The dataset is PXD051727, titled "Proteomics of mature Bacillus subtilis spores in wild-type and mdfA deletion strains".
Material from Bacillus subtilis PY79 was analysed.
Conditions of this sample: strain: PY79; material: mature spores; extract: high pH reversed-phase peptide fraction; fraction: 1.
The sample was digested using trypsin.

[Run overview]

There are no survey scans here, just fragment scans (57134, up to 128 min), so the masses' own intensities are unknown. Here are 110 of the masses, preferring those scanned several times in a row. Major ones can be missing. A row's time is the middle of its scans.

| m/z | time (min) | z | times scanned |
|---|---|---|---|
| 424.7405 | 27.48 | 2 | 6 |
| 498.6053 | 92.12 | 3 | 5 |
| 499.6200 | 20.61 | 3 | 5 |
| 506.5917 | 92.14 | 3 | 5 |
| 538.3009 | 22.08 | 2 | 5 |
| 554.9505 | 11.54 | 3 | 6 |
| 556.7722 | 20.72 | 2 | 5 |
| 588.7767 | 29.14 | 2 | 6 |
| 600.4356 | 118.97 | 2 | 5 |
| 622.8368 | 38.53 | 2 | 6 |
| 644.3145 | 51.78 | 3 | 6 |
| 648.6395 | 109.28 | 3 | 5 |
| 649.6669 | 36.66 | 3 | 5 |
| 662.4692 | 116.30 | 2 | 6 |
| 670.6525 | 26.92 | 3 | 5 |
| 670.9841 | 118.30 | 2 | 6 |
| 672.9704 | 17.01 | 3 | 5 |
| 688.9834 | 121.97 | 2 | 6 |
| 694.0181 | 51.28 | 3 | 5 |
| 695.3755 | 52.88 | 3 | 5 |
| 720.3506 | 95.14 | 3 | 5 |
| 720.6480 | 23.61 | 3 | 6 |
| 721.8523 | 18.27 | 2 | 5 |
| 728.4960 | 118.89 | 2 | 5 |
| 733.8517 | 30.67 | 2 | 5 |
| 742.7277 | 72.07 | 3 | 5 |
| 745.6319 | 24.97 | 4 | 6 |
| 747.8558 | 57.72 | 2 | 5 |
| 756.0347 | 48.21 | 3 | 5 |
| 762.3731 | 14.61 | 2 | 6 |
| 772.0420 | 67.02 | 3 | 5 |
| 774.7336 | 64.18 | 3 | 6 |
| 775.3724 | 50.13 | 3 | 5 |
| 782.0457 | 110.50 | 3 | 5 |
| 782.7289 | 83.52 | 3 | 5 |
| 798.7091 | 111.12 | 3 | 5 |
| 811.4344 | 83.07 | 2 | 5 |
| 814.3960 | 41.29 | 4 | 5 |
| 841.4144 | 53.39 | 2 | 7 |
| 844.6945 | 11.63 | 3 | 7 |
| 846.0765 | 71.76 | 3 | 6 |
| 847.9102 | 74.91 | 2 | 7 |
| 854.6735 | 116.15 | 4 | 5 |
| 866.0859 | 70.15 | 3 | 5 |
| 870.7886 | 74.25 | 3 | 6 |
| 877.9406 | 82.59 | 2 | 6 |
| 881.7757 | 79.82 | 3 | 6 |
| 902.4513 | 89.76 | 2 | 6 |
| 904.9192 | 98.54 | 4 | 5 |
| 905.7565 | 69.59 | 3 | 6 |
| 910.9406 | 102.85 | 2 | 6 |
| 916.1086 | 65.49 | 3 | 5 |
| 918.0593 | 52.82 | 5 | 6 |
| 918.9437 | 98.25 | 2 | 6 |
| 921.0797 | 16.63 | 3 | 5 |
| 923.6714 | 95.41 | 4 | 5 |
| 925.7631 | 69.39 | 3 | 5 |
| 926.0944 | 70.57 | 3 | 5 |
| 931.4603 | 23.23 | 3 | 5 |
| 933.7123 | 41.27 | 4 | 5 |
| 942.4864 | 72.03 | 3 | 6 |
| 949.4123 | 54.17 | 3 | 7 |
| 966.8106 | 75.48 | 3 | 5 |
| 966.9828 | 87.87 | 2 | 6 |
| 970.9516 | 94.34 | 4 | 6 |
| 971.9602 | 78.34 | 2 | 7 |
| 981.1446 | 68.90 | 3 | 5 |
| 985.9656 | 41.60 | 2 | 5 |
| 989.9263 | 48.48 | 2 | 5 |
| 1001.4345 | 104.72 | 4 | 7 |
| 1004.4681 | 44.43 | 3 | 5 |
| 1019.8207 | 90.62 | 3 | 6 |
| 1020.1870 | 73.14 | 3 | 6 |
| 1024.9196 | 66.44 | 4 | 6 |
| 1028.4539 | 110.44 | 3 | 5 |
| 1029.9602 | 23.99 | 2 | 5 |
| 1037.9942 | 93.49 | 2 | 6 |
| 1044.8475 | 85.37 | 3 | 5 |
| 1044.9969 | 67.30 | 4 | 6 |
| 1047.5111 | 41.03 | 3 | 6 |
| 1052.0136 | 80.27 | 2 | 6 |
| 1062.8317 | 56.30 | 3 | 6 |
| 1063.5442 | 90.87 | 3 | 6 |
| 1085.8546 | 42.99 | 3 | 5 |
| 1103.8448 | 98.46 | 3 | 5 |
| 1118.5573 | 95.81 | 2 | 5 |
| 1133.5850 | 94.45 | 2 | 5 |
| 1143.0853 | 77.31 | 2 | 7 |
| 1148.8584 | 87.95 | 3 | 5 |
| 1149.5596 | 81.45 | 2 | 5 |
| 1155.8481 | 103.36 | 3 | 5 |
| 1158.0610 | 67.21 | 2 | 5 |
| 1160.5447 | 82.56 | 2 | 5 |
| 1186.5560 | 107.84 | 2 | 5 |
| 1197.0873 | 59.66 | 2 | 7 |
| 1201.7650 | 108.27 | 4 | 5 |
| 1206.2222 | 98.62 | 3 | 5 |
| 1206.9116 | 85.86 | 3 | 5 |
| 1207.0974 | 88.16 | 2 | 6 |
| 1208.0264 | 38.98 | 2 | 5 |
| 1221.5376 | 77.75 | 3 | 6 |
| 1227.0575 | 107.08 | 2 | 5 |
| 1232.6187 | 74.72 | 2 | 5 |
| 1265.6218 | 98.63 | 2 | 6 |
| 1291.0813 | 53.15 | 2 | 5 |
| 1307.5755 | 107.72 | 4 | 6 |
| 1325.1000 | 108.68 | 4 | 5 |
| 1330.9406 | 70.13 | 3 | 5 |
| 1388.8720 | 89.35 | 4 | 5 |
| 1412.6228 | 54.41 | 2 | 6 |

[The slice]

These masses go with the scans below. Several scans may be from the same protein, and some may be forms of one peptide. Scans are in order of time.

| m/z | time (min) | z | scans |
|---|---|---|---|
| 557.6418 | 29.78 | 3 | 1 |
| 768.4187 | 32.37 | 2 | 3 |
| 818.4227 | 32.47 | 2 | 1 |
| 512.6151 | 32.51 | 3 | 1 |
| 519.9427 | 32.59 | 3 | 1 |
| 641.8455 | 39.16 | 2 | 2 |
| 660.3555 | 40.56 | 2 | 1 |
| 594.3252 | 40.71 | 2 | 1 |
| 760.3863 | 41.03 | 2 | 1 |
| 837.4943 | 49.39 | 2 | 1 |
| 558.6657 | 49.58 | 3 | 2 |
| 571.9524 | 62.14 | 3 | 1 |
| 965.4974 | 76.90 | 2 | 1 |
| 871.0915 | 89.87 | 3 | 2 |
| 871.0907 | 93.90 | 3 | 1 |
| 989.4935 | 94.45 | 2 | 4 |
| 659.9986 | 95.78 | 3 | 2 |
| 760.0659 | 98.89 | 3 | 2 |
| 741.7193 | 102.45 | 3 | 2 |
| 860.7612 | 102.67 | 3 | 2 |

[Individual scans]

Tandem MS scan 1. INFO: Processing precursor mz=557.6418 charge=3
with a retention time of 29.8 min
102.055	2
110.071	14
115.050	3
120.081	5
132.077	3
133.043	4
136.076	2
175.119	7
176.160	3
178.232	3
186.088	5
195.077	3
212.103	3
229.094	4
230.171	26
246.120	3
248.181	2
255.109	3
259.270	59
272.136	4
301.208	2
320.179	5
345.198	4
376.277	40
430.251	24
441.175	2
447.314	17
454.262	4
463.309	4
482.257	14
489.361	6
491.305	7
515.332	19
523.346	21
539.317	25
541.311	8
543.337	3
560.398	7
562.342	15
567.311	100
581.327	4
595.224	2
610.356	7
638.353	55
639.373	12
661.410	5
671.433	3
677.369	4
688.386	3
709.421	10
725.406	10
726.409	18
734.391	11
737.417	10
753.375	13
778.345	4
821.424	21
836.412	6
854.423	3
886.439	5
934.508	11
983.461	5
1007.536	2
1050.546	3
Sequence: [TMT6plex]-AEHAVLSGDAK[TMT6plex]D
Confidence: very strong, 99%
Other candidates: none found
From: Dipeptide transport ATP-binding protein DppD (dppD, P26905)
Labelled peaks: 102.055 immonium E, 110.071 immonium H, 230.171 tag ion, 301.208 b1, 430.251 b2, 491.305 y2, 539.317 a3, 562.342 y3, 567.311 b3, 610.356 a4, 638.353 b4, 677.369 y4, 709.421 a5, 734.391 y5, 737.417 b5, 821.424 y6, 934.508 y7

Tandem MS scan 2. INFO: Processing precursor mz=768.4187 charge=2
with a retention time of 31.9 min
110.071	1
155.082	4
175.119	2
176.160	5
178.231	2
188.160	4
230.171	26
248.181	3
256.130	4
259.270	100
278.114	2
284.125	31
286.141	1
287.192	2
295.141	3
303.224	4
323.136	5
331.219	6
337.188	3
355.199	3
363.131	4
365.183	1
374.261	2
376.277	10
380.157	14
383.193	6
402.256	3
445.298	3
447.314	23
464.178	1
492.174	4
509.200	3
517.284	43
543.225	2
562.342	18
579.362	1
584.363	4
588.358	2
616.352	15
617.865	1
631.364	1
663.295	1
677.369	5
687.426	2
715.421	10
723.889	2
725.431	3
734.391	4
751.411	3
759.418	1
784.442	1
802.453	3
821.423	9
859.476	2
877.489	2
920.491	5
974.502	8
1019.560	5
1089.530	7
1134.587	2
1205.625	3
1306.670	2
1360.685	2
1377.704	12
Sequence: [TMT6plex]-TADVVSGDDAK[TMT6plex]
Confidence: very strong, 99%
Other candidates: none found
From: Uncharacterized protein YusG (yusG, O32173)
Labelled peaks: 230.171 tag ion, 286.141 internal-ADV, 303.224 a1, 331.219 b1, 374.261 a2, 376.277 y1, 402.256 b2, 447.314 y2, 517.284 b3, 562.342 y3, 588.358 a4, 616.352 b4, 677.369 y4, 687.426 a5, 715.421 b5, 734.391 y5, 759.418 prec-H2O++, 784.442 b6-H2O, 802.453 b6, 821.423 y6, 859.476 b7, 920.491 y7, 974.502 b8, 1019.560 y8, 1089.530 b9, 1134.587 y9, 1205.625 y10

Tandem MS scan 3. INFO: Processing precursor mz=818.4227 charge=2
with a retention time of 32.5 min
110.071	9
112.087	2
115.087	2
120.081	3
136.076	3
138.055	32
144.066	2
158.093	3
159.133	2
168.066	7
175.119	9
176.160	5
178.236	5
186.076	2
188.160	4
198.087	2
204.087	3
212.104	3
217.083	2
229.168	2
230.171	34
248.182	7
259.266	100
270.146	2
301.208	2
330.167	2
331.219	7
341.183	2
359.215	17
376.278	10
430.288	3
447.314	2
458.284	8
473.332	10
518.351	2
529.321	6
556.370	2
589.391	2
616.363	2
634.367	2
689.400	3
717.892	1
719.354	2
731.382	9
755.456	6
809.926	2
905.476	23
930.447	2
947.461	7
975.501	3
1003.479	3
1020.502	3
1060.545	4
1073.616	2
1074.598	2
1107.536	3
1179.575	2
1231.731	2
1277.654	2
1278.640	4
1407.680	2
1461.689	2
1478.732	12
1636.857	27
Sequence: [TMT6plex]-EVASN[Deamidated]SELVQSSR
Confidence: very strong, 99%
Other candidates: none found
From: Keratin, type I cytoskeletal 16 (KRT16, P08779, Homo sapiens) (or a close relative), a common contaminant
Labelled peaks: 112.087 immonium R-NH3, 158.093 y1-NH3, 175.119 y1, 230.171 tag ion, 330.167 internal-SEL, 331.219 a1, 359.215 b1, 430.288 a2, 458.284 b2, 529.321 b3, 689.400 y6, 731.382 b5, 905.476 y8, 947.461 b7, 1003.479 y9-NH3, 1020.502 y9, 1060.545 b8, 1107.536 y10, 1277.654 y12

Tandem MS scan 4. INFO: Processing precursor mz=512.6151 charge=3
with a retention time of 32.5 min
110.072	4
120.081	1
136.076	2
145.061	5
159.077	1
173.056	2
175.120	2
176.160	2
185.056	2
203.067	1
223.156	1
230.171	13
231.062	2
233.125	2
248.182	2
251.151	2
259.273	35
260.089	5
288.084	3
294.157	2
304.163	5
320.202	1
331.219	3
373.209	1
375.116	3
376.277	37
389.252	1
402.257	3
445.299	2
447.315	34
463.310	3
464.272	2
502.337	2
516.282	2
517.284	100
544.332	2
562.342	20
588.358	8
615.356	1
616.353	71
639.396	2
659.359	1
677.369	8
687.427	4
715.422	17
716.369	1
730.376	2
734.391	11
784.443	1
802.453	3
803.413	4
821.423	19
Same neutral mass as scan 2, at another charge. Shared peaks include that scan's b5, b6, y1, y2, y3, y4, y5 and y6.
Sequence: [TMT6plex]-TADVVSGDDAK[TMT6plex]
Confidence: very strong, 99%
Other candidates: none found
From: Uncharacterized protein YusG (yusG, O32173)
Labelled peaks: 145.061 internal-SG, 173.056 internal-GD, 203.067 internal-DD-CO, 230.171 tag ion, 231.062 internal-DD, 260.089 internal-SGD, 288.084 internal-GDD, 331.219 b1, 375.116 internal-SGDD, 376.277 y1, 402.257 b2, 447.315 y2, 517.284 b3, 544.332 y3-H2O, 562.342 y3, 588.358 a4, 616.353 b4, 659.359 y4-H2O, 677.369 y4, 687.427 a5, 715.422 b5, 734.391 y5, 784.443 b6-H2O, 802.453 b6, 803.413 y6-H2O, 821.423 y6

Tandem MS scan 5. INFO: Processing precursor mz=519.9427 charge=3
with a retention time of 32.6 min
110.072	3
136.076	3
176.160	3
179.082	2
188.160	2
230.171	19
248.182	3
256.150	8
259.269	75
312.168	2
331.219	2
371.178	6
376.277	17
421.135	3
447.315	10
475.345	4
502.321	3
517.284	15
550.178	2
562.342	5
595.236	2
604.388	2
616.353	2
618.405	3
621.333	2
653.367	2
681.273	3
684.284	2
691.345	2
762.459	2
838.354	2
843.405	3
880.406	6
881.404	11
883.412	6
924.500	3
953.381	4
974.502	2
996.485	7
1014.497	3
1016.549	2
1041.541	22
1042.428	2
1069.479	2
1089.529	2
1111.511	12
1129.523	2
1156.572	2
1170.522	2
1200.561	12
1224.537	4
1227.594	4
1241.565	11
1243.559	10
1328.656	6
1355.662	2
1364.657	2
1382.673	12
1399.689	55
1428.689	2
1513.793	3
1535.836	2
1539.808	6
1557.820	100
Against scan 4, the neutral mass is about 21.98 Da heavier. Shared peaks include scan 4's b1, b3, b4, y1, y2 and y3. Moved by the same mass: scan 4's y6 to 843.405.
Sequence: [TMT6plex]-TADVVSGDDAK[TMT6plex] + a sodium ion in place of a proton (+21.982 Da) (site open)
Confidence: strong, 90%
Other candidates: none found
From: Uncharacterized protein YusG (yusG, O32173)
Labelled peaks: 230.171 tag ion, 331.219 b1, 376.277 y1, 447.315 y2, 517.284 b3, 562.342 y3, 616.353 b4, 843.405 y6, 996.485 b8, 1041.541 y8, 1111.511 b9, 1156.572 y9, 1557.820 prec

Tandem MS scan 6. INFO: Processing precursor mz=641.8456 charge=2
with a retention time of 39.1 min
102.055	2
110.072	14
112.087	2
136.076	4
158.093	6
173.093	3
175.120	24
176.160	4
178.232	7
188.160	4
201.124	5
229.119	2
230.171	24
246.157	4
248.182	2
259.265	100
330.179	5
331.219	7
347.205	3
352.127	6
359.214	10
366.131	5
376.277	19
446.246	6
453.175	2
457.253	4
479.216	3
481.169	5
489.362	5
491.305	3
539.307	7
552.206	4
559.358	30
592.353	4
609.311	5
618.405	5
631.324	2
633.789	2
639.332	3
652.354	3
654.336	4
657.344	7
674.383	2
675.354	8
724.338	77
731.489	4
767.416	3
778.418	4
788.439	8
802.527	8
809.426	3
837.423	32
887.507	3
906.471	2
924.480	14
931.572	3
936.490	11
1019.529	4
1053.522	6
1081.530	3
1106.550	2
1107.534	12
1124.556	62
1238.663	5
Sequence: [TMT6plex]-ESYDIVTAR
Confidence: very strong, 99%
Other candidates: none found
From: Ribosomal RNA small subunit methyltransferase G (rsmG, P25813)
Labelled peaks: 102.055 immonium E, 112.087 immonium R-NH3, 136.076 immonium Y, 158.093 y1-NH3, 175.120 y1, 230.171 tag ion, 246.157 y2, 330.179 y3-NH3, 331.219 a1, 347.205 y3, 359.214 b1, 366.131 internal-SYD, 446.246 b2, 479.216 internal-SYDI, 559.358 y5, 609.311 b3, 674.383 y6, 724.338 b4, 809.426 a5, 837.423 b5, 906.471 y8-H2O, 924.480 y8, 936.490 b6, 1019.529 b7-H2O
Probable second peptide in the scan: [TMT6plex]-ENTTIVEGAGETDK[TMT6plex], charge 3, m/z 641.34; its peaks: 376.277 y1, 491.305 y2, 592.353 y3, 675.354 b4, 778.418 y5, 788.439 b5, 887.507 b6

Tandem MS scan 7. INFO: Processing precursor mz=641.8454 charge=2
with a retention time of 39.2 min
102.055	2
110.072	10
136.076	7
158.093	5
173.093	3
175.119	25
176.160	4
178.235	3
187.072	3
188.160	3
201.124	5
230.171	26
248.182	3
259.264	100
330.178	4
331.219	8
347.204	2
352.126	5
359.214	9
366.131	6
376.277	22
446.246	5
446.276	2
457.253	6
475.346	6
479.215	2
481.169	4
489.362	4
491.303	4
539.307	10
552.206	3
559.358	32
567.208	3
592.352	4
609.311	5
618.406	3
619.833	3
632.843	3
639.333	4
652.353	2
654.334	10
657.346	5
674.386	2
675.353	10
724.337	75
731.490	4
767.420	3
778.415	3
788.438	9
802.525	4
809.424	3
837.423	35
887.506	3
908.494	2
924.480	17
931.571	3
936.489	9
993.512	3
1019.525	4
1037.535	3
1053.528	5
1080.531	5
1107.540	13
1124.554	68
Same precursor as scan 6 and at about the same time. The peaks in common include scan 6's b4, b5, b6, y1, y3, y5, y6 and y8.
Sequence: [TMT6plex]-ESYDIVTAR
Confidence: very strong, 99%
Other candidates: none found
From: Ribosomal RNA small subunit methyltransferase G (rsmG, P25813)
Labelled peaks: 102.055 immonium E, 136.076 immonium Y, 158.093 y1-NH3, 175.119 y1, 230.171 tag ion, 330.178 y3-NH3, 331.219 a1, 347.204 y3, 359.214 b1, 366.131 internal-SYD, 446.246 b2, 446.276 y4, 479.215 internal-SYDI, 559.358 y5, 609.311 b3, 632.843 prec-H2O++, 674.386 y6, 724.337 b4, 809.424 a5, 837.423 b5, 908.494 a6, 924.480 y8, 936.489 b6, 1019.525 b7-H2O, 1037.535 b7

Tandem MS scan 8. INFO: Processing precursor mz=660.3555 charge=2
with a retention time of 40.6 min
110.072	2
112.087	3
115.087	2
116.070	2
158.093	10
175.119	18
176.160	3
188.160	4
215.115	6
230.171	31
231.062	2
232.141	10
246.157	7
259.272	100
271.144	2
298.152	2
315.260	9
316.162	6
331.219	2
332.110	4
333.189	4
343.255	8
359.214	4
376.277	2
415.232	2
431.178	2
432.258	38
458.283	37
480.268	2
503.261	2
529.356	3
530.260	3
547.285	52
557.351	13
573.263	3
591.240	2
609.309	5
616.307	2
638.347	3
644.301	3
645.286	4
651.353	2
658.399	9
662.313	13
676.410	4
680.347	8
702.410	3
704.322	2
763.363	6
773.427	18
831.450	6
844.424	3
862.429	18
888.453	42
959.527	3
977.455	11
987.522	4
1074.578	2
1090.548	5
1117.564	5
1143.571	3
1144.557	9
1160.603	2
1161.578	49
Sequence: [TMT6plex]-LDVTN[Deamidated]DVTGR
Confidence: very strong, 99%
Other candidates: none found
From: Uncharacterized protein YusG (yusG, O32173)
Labelled peaks: 112.087 immonium R-NH3, 158.093 y1-NH3, 175.119 y1, 215.115 y2-NH3, 230.171 tag ion, 231.062 internal-N[Deamidated]D, 232.141 y2, 315.260 a1, 316.162 y3-NH3, 332.110 internal-TN[Deamidated]D, 333.189 y3, 343.255 b1, 415.232 y4-NH3, 431.178 internal-DVTN[Deamidated], 432.258 y4, 458.283 b2, 529.356 a3, 530.260 y5-NH3, 547.285 y5, 557.351 b3, 644.301 y6-H2O, 645.286 y6-NH3, 651.353 prec-H2O++, 658.399 b4, 662.313 y6, 763.363 y7, 773.427 b5, 844.424 y8-H2O, 862.429 y8, 888.453 b6, 959.527 a7, 977.455 y9, 987.522 b7

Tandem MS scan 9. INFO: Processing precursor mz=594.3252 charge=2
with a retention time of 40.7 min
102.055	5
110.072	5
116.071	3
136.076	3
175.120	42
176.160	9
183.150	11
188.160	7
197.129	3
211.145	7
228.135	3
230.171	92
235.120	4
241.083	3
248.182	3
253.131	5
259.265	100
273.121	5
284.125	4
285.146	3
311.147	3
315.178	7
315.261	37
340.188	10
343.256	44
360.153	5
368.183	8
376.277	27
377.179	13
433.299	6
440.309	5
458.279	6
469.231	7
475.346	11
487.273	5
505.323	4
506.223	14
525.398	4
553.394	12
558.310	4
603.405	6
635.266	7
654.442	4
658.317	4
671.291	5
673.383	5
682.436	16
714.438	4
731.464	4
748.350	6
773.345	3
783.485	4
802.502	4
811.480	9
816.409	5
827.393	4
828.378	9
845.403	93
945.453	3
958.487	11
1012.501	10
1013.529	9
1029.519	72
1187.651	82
Sequence: [TMT6plex]-LPIEESDR
Confidence: very strong, 99%
Other candidates: none found
From: Ribosomal RNA small subunit methyltransferase G (rsmG, P25813)
Labelled peaks: 102.055 immonium E, 175.120 y1, 230.171 tag ion, 273.121 y2-NH3, 315.261 a1, 340.188 internal-PIE, 343.256 b1, 360.153 y3-NH3, 377.179 y3, 440.309 b2, 469.231 internal-PIEE, 506.223 y4, 525.398 a3, 553.394 b3, 635.266 y5, 654.442 a4, 671.291 internal-PIEESD, 682.436 b4, 748.350 y6, 783.485 a5, 811.480 b5, 827.393 y7-H2O, 828.378 y7-NH3, 845.403 y7, 1187.651 prec

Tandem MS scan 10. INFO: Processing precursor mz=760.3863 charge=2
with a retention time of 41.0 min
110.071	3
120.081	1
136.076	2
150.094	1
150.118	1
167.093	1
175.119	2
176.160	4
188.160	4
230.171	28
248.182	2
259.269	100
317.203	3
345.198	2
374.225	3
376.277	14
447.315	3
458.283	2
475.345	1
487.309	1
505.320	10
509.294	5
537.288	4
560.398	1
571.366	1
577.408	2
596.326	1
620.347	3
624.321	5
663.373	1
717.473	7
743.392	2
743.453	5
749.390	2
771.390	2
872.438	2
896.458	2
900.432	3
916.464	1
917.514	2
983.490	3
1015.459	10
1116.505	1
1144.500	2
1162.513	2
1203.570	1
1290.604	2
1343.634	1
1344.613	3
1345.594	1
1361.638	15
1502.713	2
Sequence: [TMT6plex]-SGYSFEN[Deamidated]EK[TMT6plex]
Confidence: very strong, 99%
Other candidates: none found
From: Uncharacterized protein YusG (yusG, O32173)
Labelled peaks: 120.081 immonium F, 136.076 immonium Y, 230.171 tag ion, 317.203 b1, 374.225 b2, 376.277 y1, 487.309 y2-H2O, 505.320 y2, 509.294 a3, 537.288 b3, 596.326 a4, 620.347 y3, 624.321 b4, 743.392 a5, 749.390 y4, 771.390 b5, 872.438 a6, 896.458 y5, 900.432 b6, 983.490 y6, 1015.459 b7, 1116.505 a8, 1144.500 b8, 1203.570 y8

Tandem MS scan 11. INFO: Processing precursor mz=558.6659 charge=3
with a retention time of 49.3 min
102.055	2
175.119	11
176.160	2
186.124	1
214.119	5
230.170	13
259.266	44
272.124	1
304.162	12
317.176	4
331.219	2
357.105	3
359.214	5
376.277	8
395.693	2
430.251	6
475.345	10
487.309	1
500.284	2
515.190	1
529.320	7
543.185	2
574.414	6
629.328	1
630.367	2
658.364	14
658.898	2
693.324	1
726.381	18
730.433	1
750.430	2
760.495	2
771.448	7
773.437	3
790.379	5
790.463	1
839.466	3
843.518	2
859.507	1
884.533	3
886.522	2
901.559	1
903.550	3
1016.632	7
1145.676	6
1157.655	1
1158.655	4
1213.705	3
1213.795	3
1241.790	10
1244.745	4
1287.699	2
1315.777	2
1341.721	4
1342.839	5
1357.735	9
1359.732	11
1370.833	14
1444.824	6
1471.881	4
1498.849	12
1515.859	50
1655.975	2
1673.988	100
Sequence: [TMT6plex]-EAVEILK[TMT6plex]EER
Confidence: very strong, 99%
Other candidates: none found
From: Protein CotJC (cotJC, Q45538)
Labelled peaks: 102.055 immonium E, 175.119 y1, 230.170 tag ion, 304.162 y2, 331.219 a1, 359.214 b1, 430.251 b2, 529.320 b3, 630.367 a4, 658.364 b4, 771.448 b5, 773.437 y4-NH3, 790.463 y4, 884.533 b6, 886.522 y5-NH3, 903.550 y5, 1016.632 y6, 1145.676 y7, 1213.795 a7, 1241.790 b7, 1244.745 y8, 1315.777 y9, 1342.839 a8, 1370.833 b8, 1673.988 prec

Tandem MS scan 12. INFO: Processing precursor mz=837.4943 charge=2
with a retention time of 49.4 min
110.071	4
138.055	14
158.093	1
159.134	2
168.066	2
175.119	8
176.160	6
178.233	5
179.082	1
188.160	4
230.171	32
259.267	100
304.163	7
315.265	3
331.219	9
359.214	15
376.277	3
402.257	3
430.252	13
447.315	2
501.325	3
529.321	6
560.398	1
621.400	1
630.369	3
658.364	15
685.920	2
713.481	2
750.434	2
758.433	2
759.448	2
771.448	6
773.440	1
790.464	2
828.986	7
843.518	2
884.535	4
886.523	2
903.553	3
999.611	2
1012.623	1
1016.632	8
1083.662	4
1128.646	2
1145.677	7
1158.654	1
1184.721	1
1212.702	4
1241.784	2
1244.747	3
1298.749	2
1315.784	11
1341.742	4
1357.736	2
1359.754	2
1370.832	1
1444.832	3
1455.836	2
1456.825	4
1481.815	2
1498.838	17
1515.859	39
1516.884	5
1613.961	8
Same neutral mass as scan 11, in a different charge state and at about the same time. The peaks in common include that scan's y1, y2, y4, y5, y6, y7, y8 and y9.
Sequence: [TMT6plex]-EAVEILK[TMT6plex]EER
Confidence: very strong, 99%
Other candidates: none found
From: Protein CotJC (cotJC, Q45538)
Labelled peaks: 158.093 y1-NH3, 175.119 y1, 230.171 tag ion, 304.163 y2, 331.219 a1, 359.214 b1, 402.257 a2, 430.252 b2, 501.325 a3, 529.321 b3, 621.400 b7++, 630.369 a4, 658.364 b4, 685.920 b8++, 713.481 internal-EILK[TMT6plex], 771.448 b5, 773.440 y4-NH3, 790.464 y4, 828.986 prec-NH3++, 884.535 b6, 886.523 y5-NH3, 903.553 y5, 999.611 y6-NH3, 1016.632 y6, 1128.646 y7-NH3, 1145.677 y7, 1241.784 b7, 1244.747 y8, 1298.749 y9-NH3, 1315.784 y9, 1370.832 b8

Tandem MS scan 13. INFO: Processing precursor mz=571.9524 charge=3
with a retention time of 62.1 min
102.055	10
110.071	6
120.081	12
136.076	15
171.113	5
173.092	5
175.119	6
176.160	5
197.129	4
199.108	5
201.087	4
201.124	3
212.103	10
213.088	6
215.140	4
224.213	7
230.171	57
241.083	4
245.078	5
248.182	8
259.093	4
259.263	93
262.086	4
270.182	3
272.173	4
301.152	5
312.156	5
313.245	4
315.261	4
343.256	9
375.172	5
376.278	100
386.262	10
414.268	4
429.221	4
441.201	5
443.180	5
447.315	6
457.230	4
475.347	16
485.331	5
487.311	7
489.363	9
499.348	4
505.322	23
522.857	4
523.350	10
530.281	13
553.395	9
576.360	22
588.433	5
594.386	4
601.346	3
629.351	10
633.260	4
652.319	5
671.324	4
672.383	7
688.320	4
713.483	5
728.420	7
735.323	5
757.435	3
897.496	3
Sequence: M[Oxidation]NIEEFTSGLAEK[TMT6plex]
Confidence: strong, 90%
Other candidates: none found
From: Ribosomal RNA small subunit methyltransferase G (rsmG, P25813)
Labelled peaks: 102.055 immonium E, 120.081 immonium F, 230.171 tag ion, 262.086 b2, 375.172 b3, 376.278 y1, 487.311 y2-H2O, 505.322 y2, 576.360 y3, 633.260 b5

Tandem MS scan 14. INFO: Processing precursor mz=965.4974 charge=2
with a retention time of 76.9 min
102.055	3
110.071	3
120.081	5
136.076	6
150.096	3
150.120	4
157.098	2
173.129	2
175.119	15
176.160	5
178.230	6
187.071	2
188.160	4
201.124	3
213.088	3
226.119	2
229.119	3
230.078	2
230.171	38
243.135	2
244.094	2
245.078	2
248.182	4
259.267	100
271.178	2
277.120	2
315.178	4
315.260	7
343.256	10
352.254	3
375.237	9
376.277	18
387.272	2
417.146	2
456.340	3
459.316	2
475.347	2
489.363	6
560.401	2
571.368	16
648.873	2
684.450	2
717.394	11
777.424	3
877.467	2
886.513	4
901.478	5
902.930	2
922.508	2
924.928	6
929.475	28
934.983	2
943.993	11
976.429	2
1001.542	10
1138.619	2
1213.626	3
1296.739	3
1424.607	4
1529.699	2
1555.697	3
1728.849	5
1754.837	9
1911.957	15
Sequence: [TMT6plex]-LIDISDDPDLNDSLR
Confidence: very strong, 99%
Other candidates: none found
From: Protein CotJC (cotJC, Q45538)
Labelled peaks: 175.119 y1, 230.171 tag ion, 271.178 y2-NH3, 315.260 a1, 343.256 b1, 375.237 y3, 456.340 b2, 571.368 b3, 684.450 b4, 717.394 y6, 886.513 b6, 929.475 y8, 1001.542 b7, 1213.626 b9

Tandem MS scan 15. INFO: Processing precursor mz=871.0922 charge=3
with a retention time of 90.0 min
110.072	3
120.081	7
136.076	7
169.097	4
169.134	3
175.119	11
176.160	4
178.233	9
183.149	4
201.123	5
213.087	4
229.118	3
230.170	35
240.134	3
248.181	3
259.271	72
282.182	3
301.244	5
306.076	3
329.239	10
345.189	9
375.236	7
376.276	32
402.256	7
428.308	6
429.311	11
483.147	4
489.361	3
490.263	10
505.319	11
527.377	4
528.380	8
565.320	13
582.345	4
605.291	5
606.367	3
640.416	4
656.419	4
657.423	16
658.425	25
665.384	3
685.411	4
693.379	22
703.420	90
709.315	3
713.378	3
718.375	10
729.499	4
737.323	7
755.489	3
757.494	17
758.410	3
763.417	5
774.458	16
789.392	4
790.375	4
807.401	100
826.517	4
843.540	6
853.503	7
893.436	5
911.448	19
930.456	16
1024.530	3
Sequence: [TMT6plex]-ATYQW[Dioxidation]LIDISDDPDLNDSLR
Confidence: weak, 40%
Other candidates: anything else (weak, 60%)
From: Protein CotJC (cotJC, Q45538), if the peptide is right
Labelled peaks: 136.076 immonium Y, 175.119 y1, 230.170 tag ion, 375.236 y3, 402.256 b2, 490.263 y4, 565.320 b3, 665.384 a4, 693.379 b4, 893.436 b5-H2O, 911.448 b5, 1024.530 b6

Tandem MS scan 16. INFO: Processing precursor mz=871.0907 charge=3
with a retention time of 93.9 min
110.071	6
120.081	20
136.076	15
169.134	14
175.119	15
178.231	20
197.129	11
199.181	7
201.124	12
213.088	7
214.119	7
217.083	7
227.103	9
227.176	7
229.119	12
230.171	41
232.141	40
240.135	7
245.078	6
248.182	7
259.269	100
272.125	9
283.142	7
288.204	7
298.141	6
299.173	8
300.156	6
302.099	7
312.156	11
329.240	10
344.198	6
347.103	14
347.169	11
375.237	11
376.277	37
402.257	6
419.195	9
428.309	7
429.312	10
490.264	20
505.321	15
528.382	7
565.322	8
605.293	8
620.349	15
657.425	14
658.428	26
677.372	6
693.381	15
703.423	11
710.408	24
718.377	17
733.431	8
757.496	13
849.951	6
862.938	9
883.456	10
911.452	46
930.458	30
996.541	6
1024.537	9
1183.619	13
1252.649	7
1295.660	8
Compared with scan 14, the neutral mass is about 681.27 Da heavier. The peaks in common include that scan's y1 and y3. Moved by the same mass: scan 14's b1 to 1024.537 (b6 here), b3 to 1252.649 (b8 here).
Sequence: [TMT6plex]-ATYQW[Dioxidation]LIDISDDPDLNDSLR
Confidence: strong, 90%
Other candidates: none found
From: Protein CotJC (cotJC, Q45538)
Labelled peaks: 136.076 immonium Y, 175.119 y1, 230.171 tag ion, 288.204 y2, 375.237 y3, 402.257 b2, 490.264 y4, 565.322 b3, 693.381 b4, 883.456 a5, 911.452 b5, 996.541 a6, 1024.537 b6, 1252.649 b8

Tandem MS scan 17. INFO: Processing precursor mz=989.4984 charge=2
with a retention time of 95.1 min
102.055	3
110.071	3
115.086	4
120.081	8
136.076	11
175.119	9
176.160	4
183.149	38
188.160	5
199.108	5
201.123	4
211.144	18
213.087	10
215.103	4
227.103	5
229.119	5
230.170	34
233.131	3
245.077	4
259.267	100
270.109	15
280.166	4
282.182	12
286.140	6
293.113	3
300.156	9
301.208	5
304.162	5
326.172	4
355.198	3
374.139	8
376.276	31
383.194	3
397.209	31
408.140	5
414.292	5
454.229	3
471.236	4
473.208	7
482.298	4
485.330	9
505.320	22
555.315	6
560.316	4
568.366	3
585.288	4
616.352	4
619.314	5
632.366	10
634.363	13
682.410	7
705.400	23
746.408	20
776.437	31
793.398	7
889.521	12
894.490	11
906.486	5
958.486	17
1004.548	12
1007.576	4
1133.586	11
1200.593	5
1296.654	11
Sequence: GDPIADLYEDIAAEEK[TMT6plex]
Confidence: very strong, 99%
Other candidates: none found
From: Protein CotJC (cotJC, Q45538)
Labelled peaks: 102.055 immonium E, 136.076 immonium Y, 230.170 tag ion, 270.109 b3, 282.182 internal-PIA, 300.156 internal-IAD, 326.172 internal-DPI, 355.198 a4, 376.276 y1, 383.194 b4, 397.209 internal-DPIA, 408.140 internal-YED, 454.229 b5, 505.320 y2, 616.352 y3-H2O, 634.363 y3, 705.400 y4, 776.437 y5, 889.521 y6, 1004.548 y7, 1133.586 y8, 1296.654 y9

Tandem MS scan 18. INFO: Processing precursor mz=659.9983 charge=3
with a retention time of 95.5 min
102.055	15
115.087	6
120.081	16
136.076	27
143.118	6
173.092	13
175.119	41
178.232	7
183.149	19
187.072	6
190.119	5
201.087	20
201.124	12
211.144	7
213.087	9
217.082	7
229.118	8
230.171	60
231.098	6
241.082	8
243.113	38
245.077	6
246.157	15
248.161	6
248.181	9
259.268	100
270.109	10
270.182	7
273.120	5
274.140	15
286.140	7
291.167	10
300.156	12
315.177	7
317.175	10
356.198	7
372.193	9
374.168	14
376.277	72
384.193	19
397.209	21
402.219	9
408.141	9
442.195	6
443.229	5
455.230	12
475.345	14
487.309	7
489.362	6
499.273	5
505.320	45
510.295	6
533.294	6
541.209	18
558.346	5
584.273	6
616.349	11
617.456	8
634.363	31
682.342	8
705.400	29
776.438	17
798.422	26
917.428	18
Same neutral mass as scan 17, at another charge and at about the same time. Shared peaks include that scan's b3, y1, y2, y3, y4 and y5.
Sequence: GDPIADLYEDIAAEEK[TMT6plex]
Confidence: strong, 90%
Other candidates: none found
From: Protein CotJC (cotJC, Q45538)
Labelled peaks: 102.055 immonium E, 136.076 immonium Y, 230.171 tag ion, 270.109 b3, 300.156 internal-IAD, 376.277 y1, 397.209 internal-DPIA, 408.141 internal-YED, 487.309 y2-H2O, 505.320 y2, 510.295 internal-PIADL, 616.349 y3-H2O, 634.363 y3, 682.342 b7, 705.400 y4, 776.438 y5

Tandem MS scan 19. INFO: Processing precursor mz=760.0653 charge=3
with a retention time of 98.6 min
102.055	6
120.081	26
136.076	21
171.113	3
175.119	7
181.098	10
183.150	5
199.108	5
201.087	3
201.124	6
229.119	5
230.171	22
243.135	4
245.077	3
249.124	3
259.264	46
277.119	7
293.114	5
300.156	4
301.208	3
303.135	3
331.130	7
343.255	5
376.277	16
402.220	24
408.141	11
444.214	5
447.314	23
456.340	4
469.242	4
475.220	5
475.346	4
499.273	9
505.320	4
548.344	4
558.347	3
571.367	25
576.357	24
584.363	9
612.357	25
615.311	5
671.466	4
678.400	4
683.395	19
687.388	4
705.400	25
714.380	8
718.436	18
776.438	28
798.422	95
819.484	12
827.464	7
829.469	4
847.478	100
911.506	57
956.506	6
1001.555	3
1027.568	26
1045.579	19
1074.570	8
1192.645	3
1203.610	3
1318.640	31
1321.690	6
Sequence: [TMT6plex]-GDPIADLYEDIAAEEK[TMT6plex]A
Confidence: very strong, 99%
Other candidates: none found
From: Protein CotJC (cotJC, Q45538)
Labelled peaks: 102.055 immonium E, 136.076 immonium Y, 201.087 internal-AE, 201.124 internal-DL-CO, 229.119 internal-DL, 230.171 tag ion, 245.077 internal-ED, 293.114 internal-YE, 300.156 internal-IAD, 402.220 b2, 408.141 internal-YED, 447.314 y2, 499.273 b3, 558.347 y3-H2O, 576.357 y3, 584.363 a4, 612.357 b4, 683.395 b5, 687.388 y4-H2O, 705.400 y4, 776.438 y5, 798.422 b6, 829.469 y6-H2O, 847.478 y6, 911.506 b7, 1074.570 b8, 1203.610 b9, 1318.640 b10

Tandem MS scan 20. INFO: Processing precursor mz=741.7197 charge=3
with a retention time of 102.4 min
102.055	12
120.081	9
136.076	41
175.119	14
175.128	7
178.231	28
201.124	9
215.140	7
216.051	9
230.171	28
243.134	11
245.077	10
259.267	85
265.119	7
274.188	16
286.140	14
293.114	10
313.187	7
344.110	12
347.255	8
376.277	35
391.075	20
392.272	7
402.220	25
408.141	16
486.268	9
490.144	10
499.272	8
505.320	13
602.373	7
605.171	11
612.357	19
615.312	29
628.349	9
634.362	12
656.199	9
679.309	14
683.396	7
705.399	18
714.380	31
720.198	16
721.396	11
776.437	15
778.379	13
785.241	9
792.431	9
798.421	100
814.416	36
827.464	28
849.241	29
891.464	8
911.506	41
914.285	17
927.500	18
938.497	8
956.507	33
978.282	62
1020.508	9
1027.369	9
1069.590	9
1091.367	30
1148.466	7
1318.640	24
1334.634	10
Sequence: no confident match

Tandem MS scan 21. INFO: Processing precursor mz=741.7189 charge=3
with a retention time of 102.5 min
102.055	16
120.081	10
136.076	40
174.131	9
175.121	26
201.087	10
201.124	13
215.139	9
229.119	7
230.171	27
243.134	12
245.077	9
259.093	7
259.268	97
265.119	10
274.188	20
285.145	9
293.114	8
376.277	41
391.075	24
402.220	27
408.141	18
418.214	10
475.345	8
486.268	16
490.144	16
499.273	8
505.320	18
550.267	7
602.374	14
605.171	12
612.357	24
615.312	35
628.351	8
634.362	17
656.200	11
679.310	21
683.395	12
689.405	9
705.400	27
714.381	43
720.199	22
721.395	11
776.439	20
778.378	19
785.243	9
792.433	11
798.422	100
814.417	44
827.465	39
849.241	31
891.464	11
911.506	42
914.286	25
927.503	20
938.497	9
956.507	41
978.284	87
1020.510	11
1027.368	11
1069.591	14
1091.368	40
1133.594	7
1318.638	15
Sequence: unknown

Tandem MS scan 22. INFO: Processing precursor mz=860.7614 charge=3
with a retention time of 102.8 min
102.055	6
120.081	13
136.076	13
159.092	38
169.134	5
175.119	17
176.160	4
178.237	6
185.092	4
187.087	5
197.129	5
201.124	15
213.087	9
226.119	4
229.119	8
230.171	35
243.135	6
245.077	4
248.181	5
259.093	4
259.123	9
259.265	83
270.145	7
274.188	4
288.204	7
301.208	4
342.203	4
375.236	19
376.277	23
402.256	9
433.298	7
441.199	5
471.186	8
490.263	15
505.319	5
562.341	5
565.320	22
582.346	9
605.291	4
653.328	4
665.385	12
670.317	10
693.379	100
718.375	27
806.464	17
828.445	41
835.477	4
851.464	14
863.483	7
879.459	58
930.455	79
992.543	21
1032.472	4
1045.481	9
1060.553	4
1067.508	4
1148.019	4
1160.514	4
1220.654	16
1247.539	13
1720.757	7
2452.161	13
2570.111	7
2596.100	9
Against scan 16, the neutral mass is about 30.99 Da lighter. Shared peaks include scan 16's b2, b3, b4, y1, y2, y3 and y4.
Sequence: [TMT6plex]-ATYQWLIDISDDPDLN[Deamidated]DSLR
Confidence: very strong, 99%
Other candidates: none found
From: Protein CotJC (cotJC, Q45538)
Labelled peaks: 136.076 immonium Y, 159.092 immonium W, 175.119 y1, 185.092 internal-DP-CO, 201.124 internal-IS, 213.087 internal-DP, 229.119 internal-ID, 230.171 tag ion, 288.204 y2, 301.208 b1, 342.203 internal-LID, 375.236 y3, 402.256 b2, 441.199 internal-DPDL, 490.263 y4, 565.320 b3, 605.291 y5, 665.385 a4, 693.379 b4, 718.375 y6, 851.464 a5, 879.459 b5, 930.455 y8, 992.543 b6, 1045.481 y9, 1160.514 y10, 1220.654 b8, 1247.539 y11

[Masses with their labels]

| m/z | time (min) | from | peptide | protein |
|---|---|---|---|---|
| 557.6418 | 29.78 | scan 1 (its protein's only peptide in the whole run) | [TMT6plex]-AEHAVLSGDAK[TMT6plex]D | dppD (rests on one peptide) |
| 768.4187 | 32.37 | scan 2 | [TMT6plex]-TADVVSGDDAK[TMT6plex] | yusG |
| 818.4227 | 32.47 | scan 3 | [TMT6plex]-EVASN[Deamidated]SELVQSSR | KRT16 of Homo sapiens (or a close relative), a contaminant |
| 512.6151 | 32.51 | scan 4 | [TMT6plex]-TADVVSGDDAK[TMT6plex] | yusG |
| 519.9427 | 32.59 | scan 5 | [TMT6plex]-TADVVSGDDAK[TMT6plex], carrying a sodium ion in place of a proton (+21.982 Da) at an undetermined site | yusG |
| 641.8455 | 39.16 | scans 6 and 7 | [TMT6plex]-ESYDIVTAR | rsmG |
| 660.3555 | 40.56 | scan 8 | [TMT6plex]-LDVTN[Deamidated]DVTGR | yusG |
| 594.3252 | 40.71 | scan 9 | [TMT6plex]-LPIEESDR | rsmG |
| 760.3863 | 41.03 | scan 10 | [TMT6plex]-SGYSFEN[Deamidated]EK[TMT6plex] | yusG |
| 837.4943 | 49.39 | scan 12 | [TMT6plex]-EAVEILK[TMT6plex]EER | cotJC |
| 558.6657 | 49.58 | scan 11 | [TMT6plex]-EAVEILK[TMT6plex]EER | cotJC |
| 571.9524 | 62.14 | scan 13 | M[Oxidation]NIEEFTSGLAEK[TMT6plex] | rsmG |
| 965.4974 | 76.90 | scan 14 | [TMT6plex]-LIDISDDPDLNDSLR | cotJC |
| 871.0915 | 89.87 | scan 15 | [TMT6plex]-ATYQW[Dioxidation]LIDISDDPDLNDSLR (only a guess) | cotJC, if the peptide is right |
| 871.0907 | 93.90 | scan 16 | [TMT6plex]-ATYQW[Dioxidation]LIDISDDPDLNDSLR | cotJC |
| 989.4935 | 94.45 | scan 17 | GDPIADLYEDIAAEEK[TMT6plex] | cotJC |
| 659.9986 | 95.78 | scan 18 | GDPIADLYEDIAAEEK[TMT6plex] | cotJC |
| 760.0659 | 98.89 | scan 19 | [TMT6plex]-GDPIADLYEDIAAEEK[TMT6plex]A | cotJC |
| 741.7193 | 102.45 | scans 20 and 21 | unknown | - |
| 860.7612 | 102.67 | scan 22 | [TMT6plex]-ATYQWLIDISDDPDLN[Deamidated]DSLR | cotJC |

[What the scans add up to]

- Scans 2, 4, 5, 8 and 10: 3 peptides of Uncharacterized protein YusG (yusG, O32173). These scans cover residues 8-17, 45-53 and 57-67 of its 78 residues.
- Scans 6, 7, 9 and 13: 3 peptides of Ribosomal RNA small subunit methyltransferase G (rsmG, P25813). These scans cover residues 1-13, 139-147 and 203-210 of its 239 residues.
- Scans 11, 12, 14, 16, 17, 18, 19 and 22: 5 peptides of Protein CotJC (cotJC, Q45538). These scans cover residues 122-138, 140-159 and 174-183 of its 189 residues. Scan 15 may belong here too.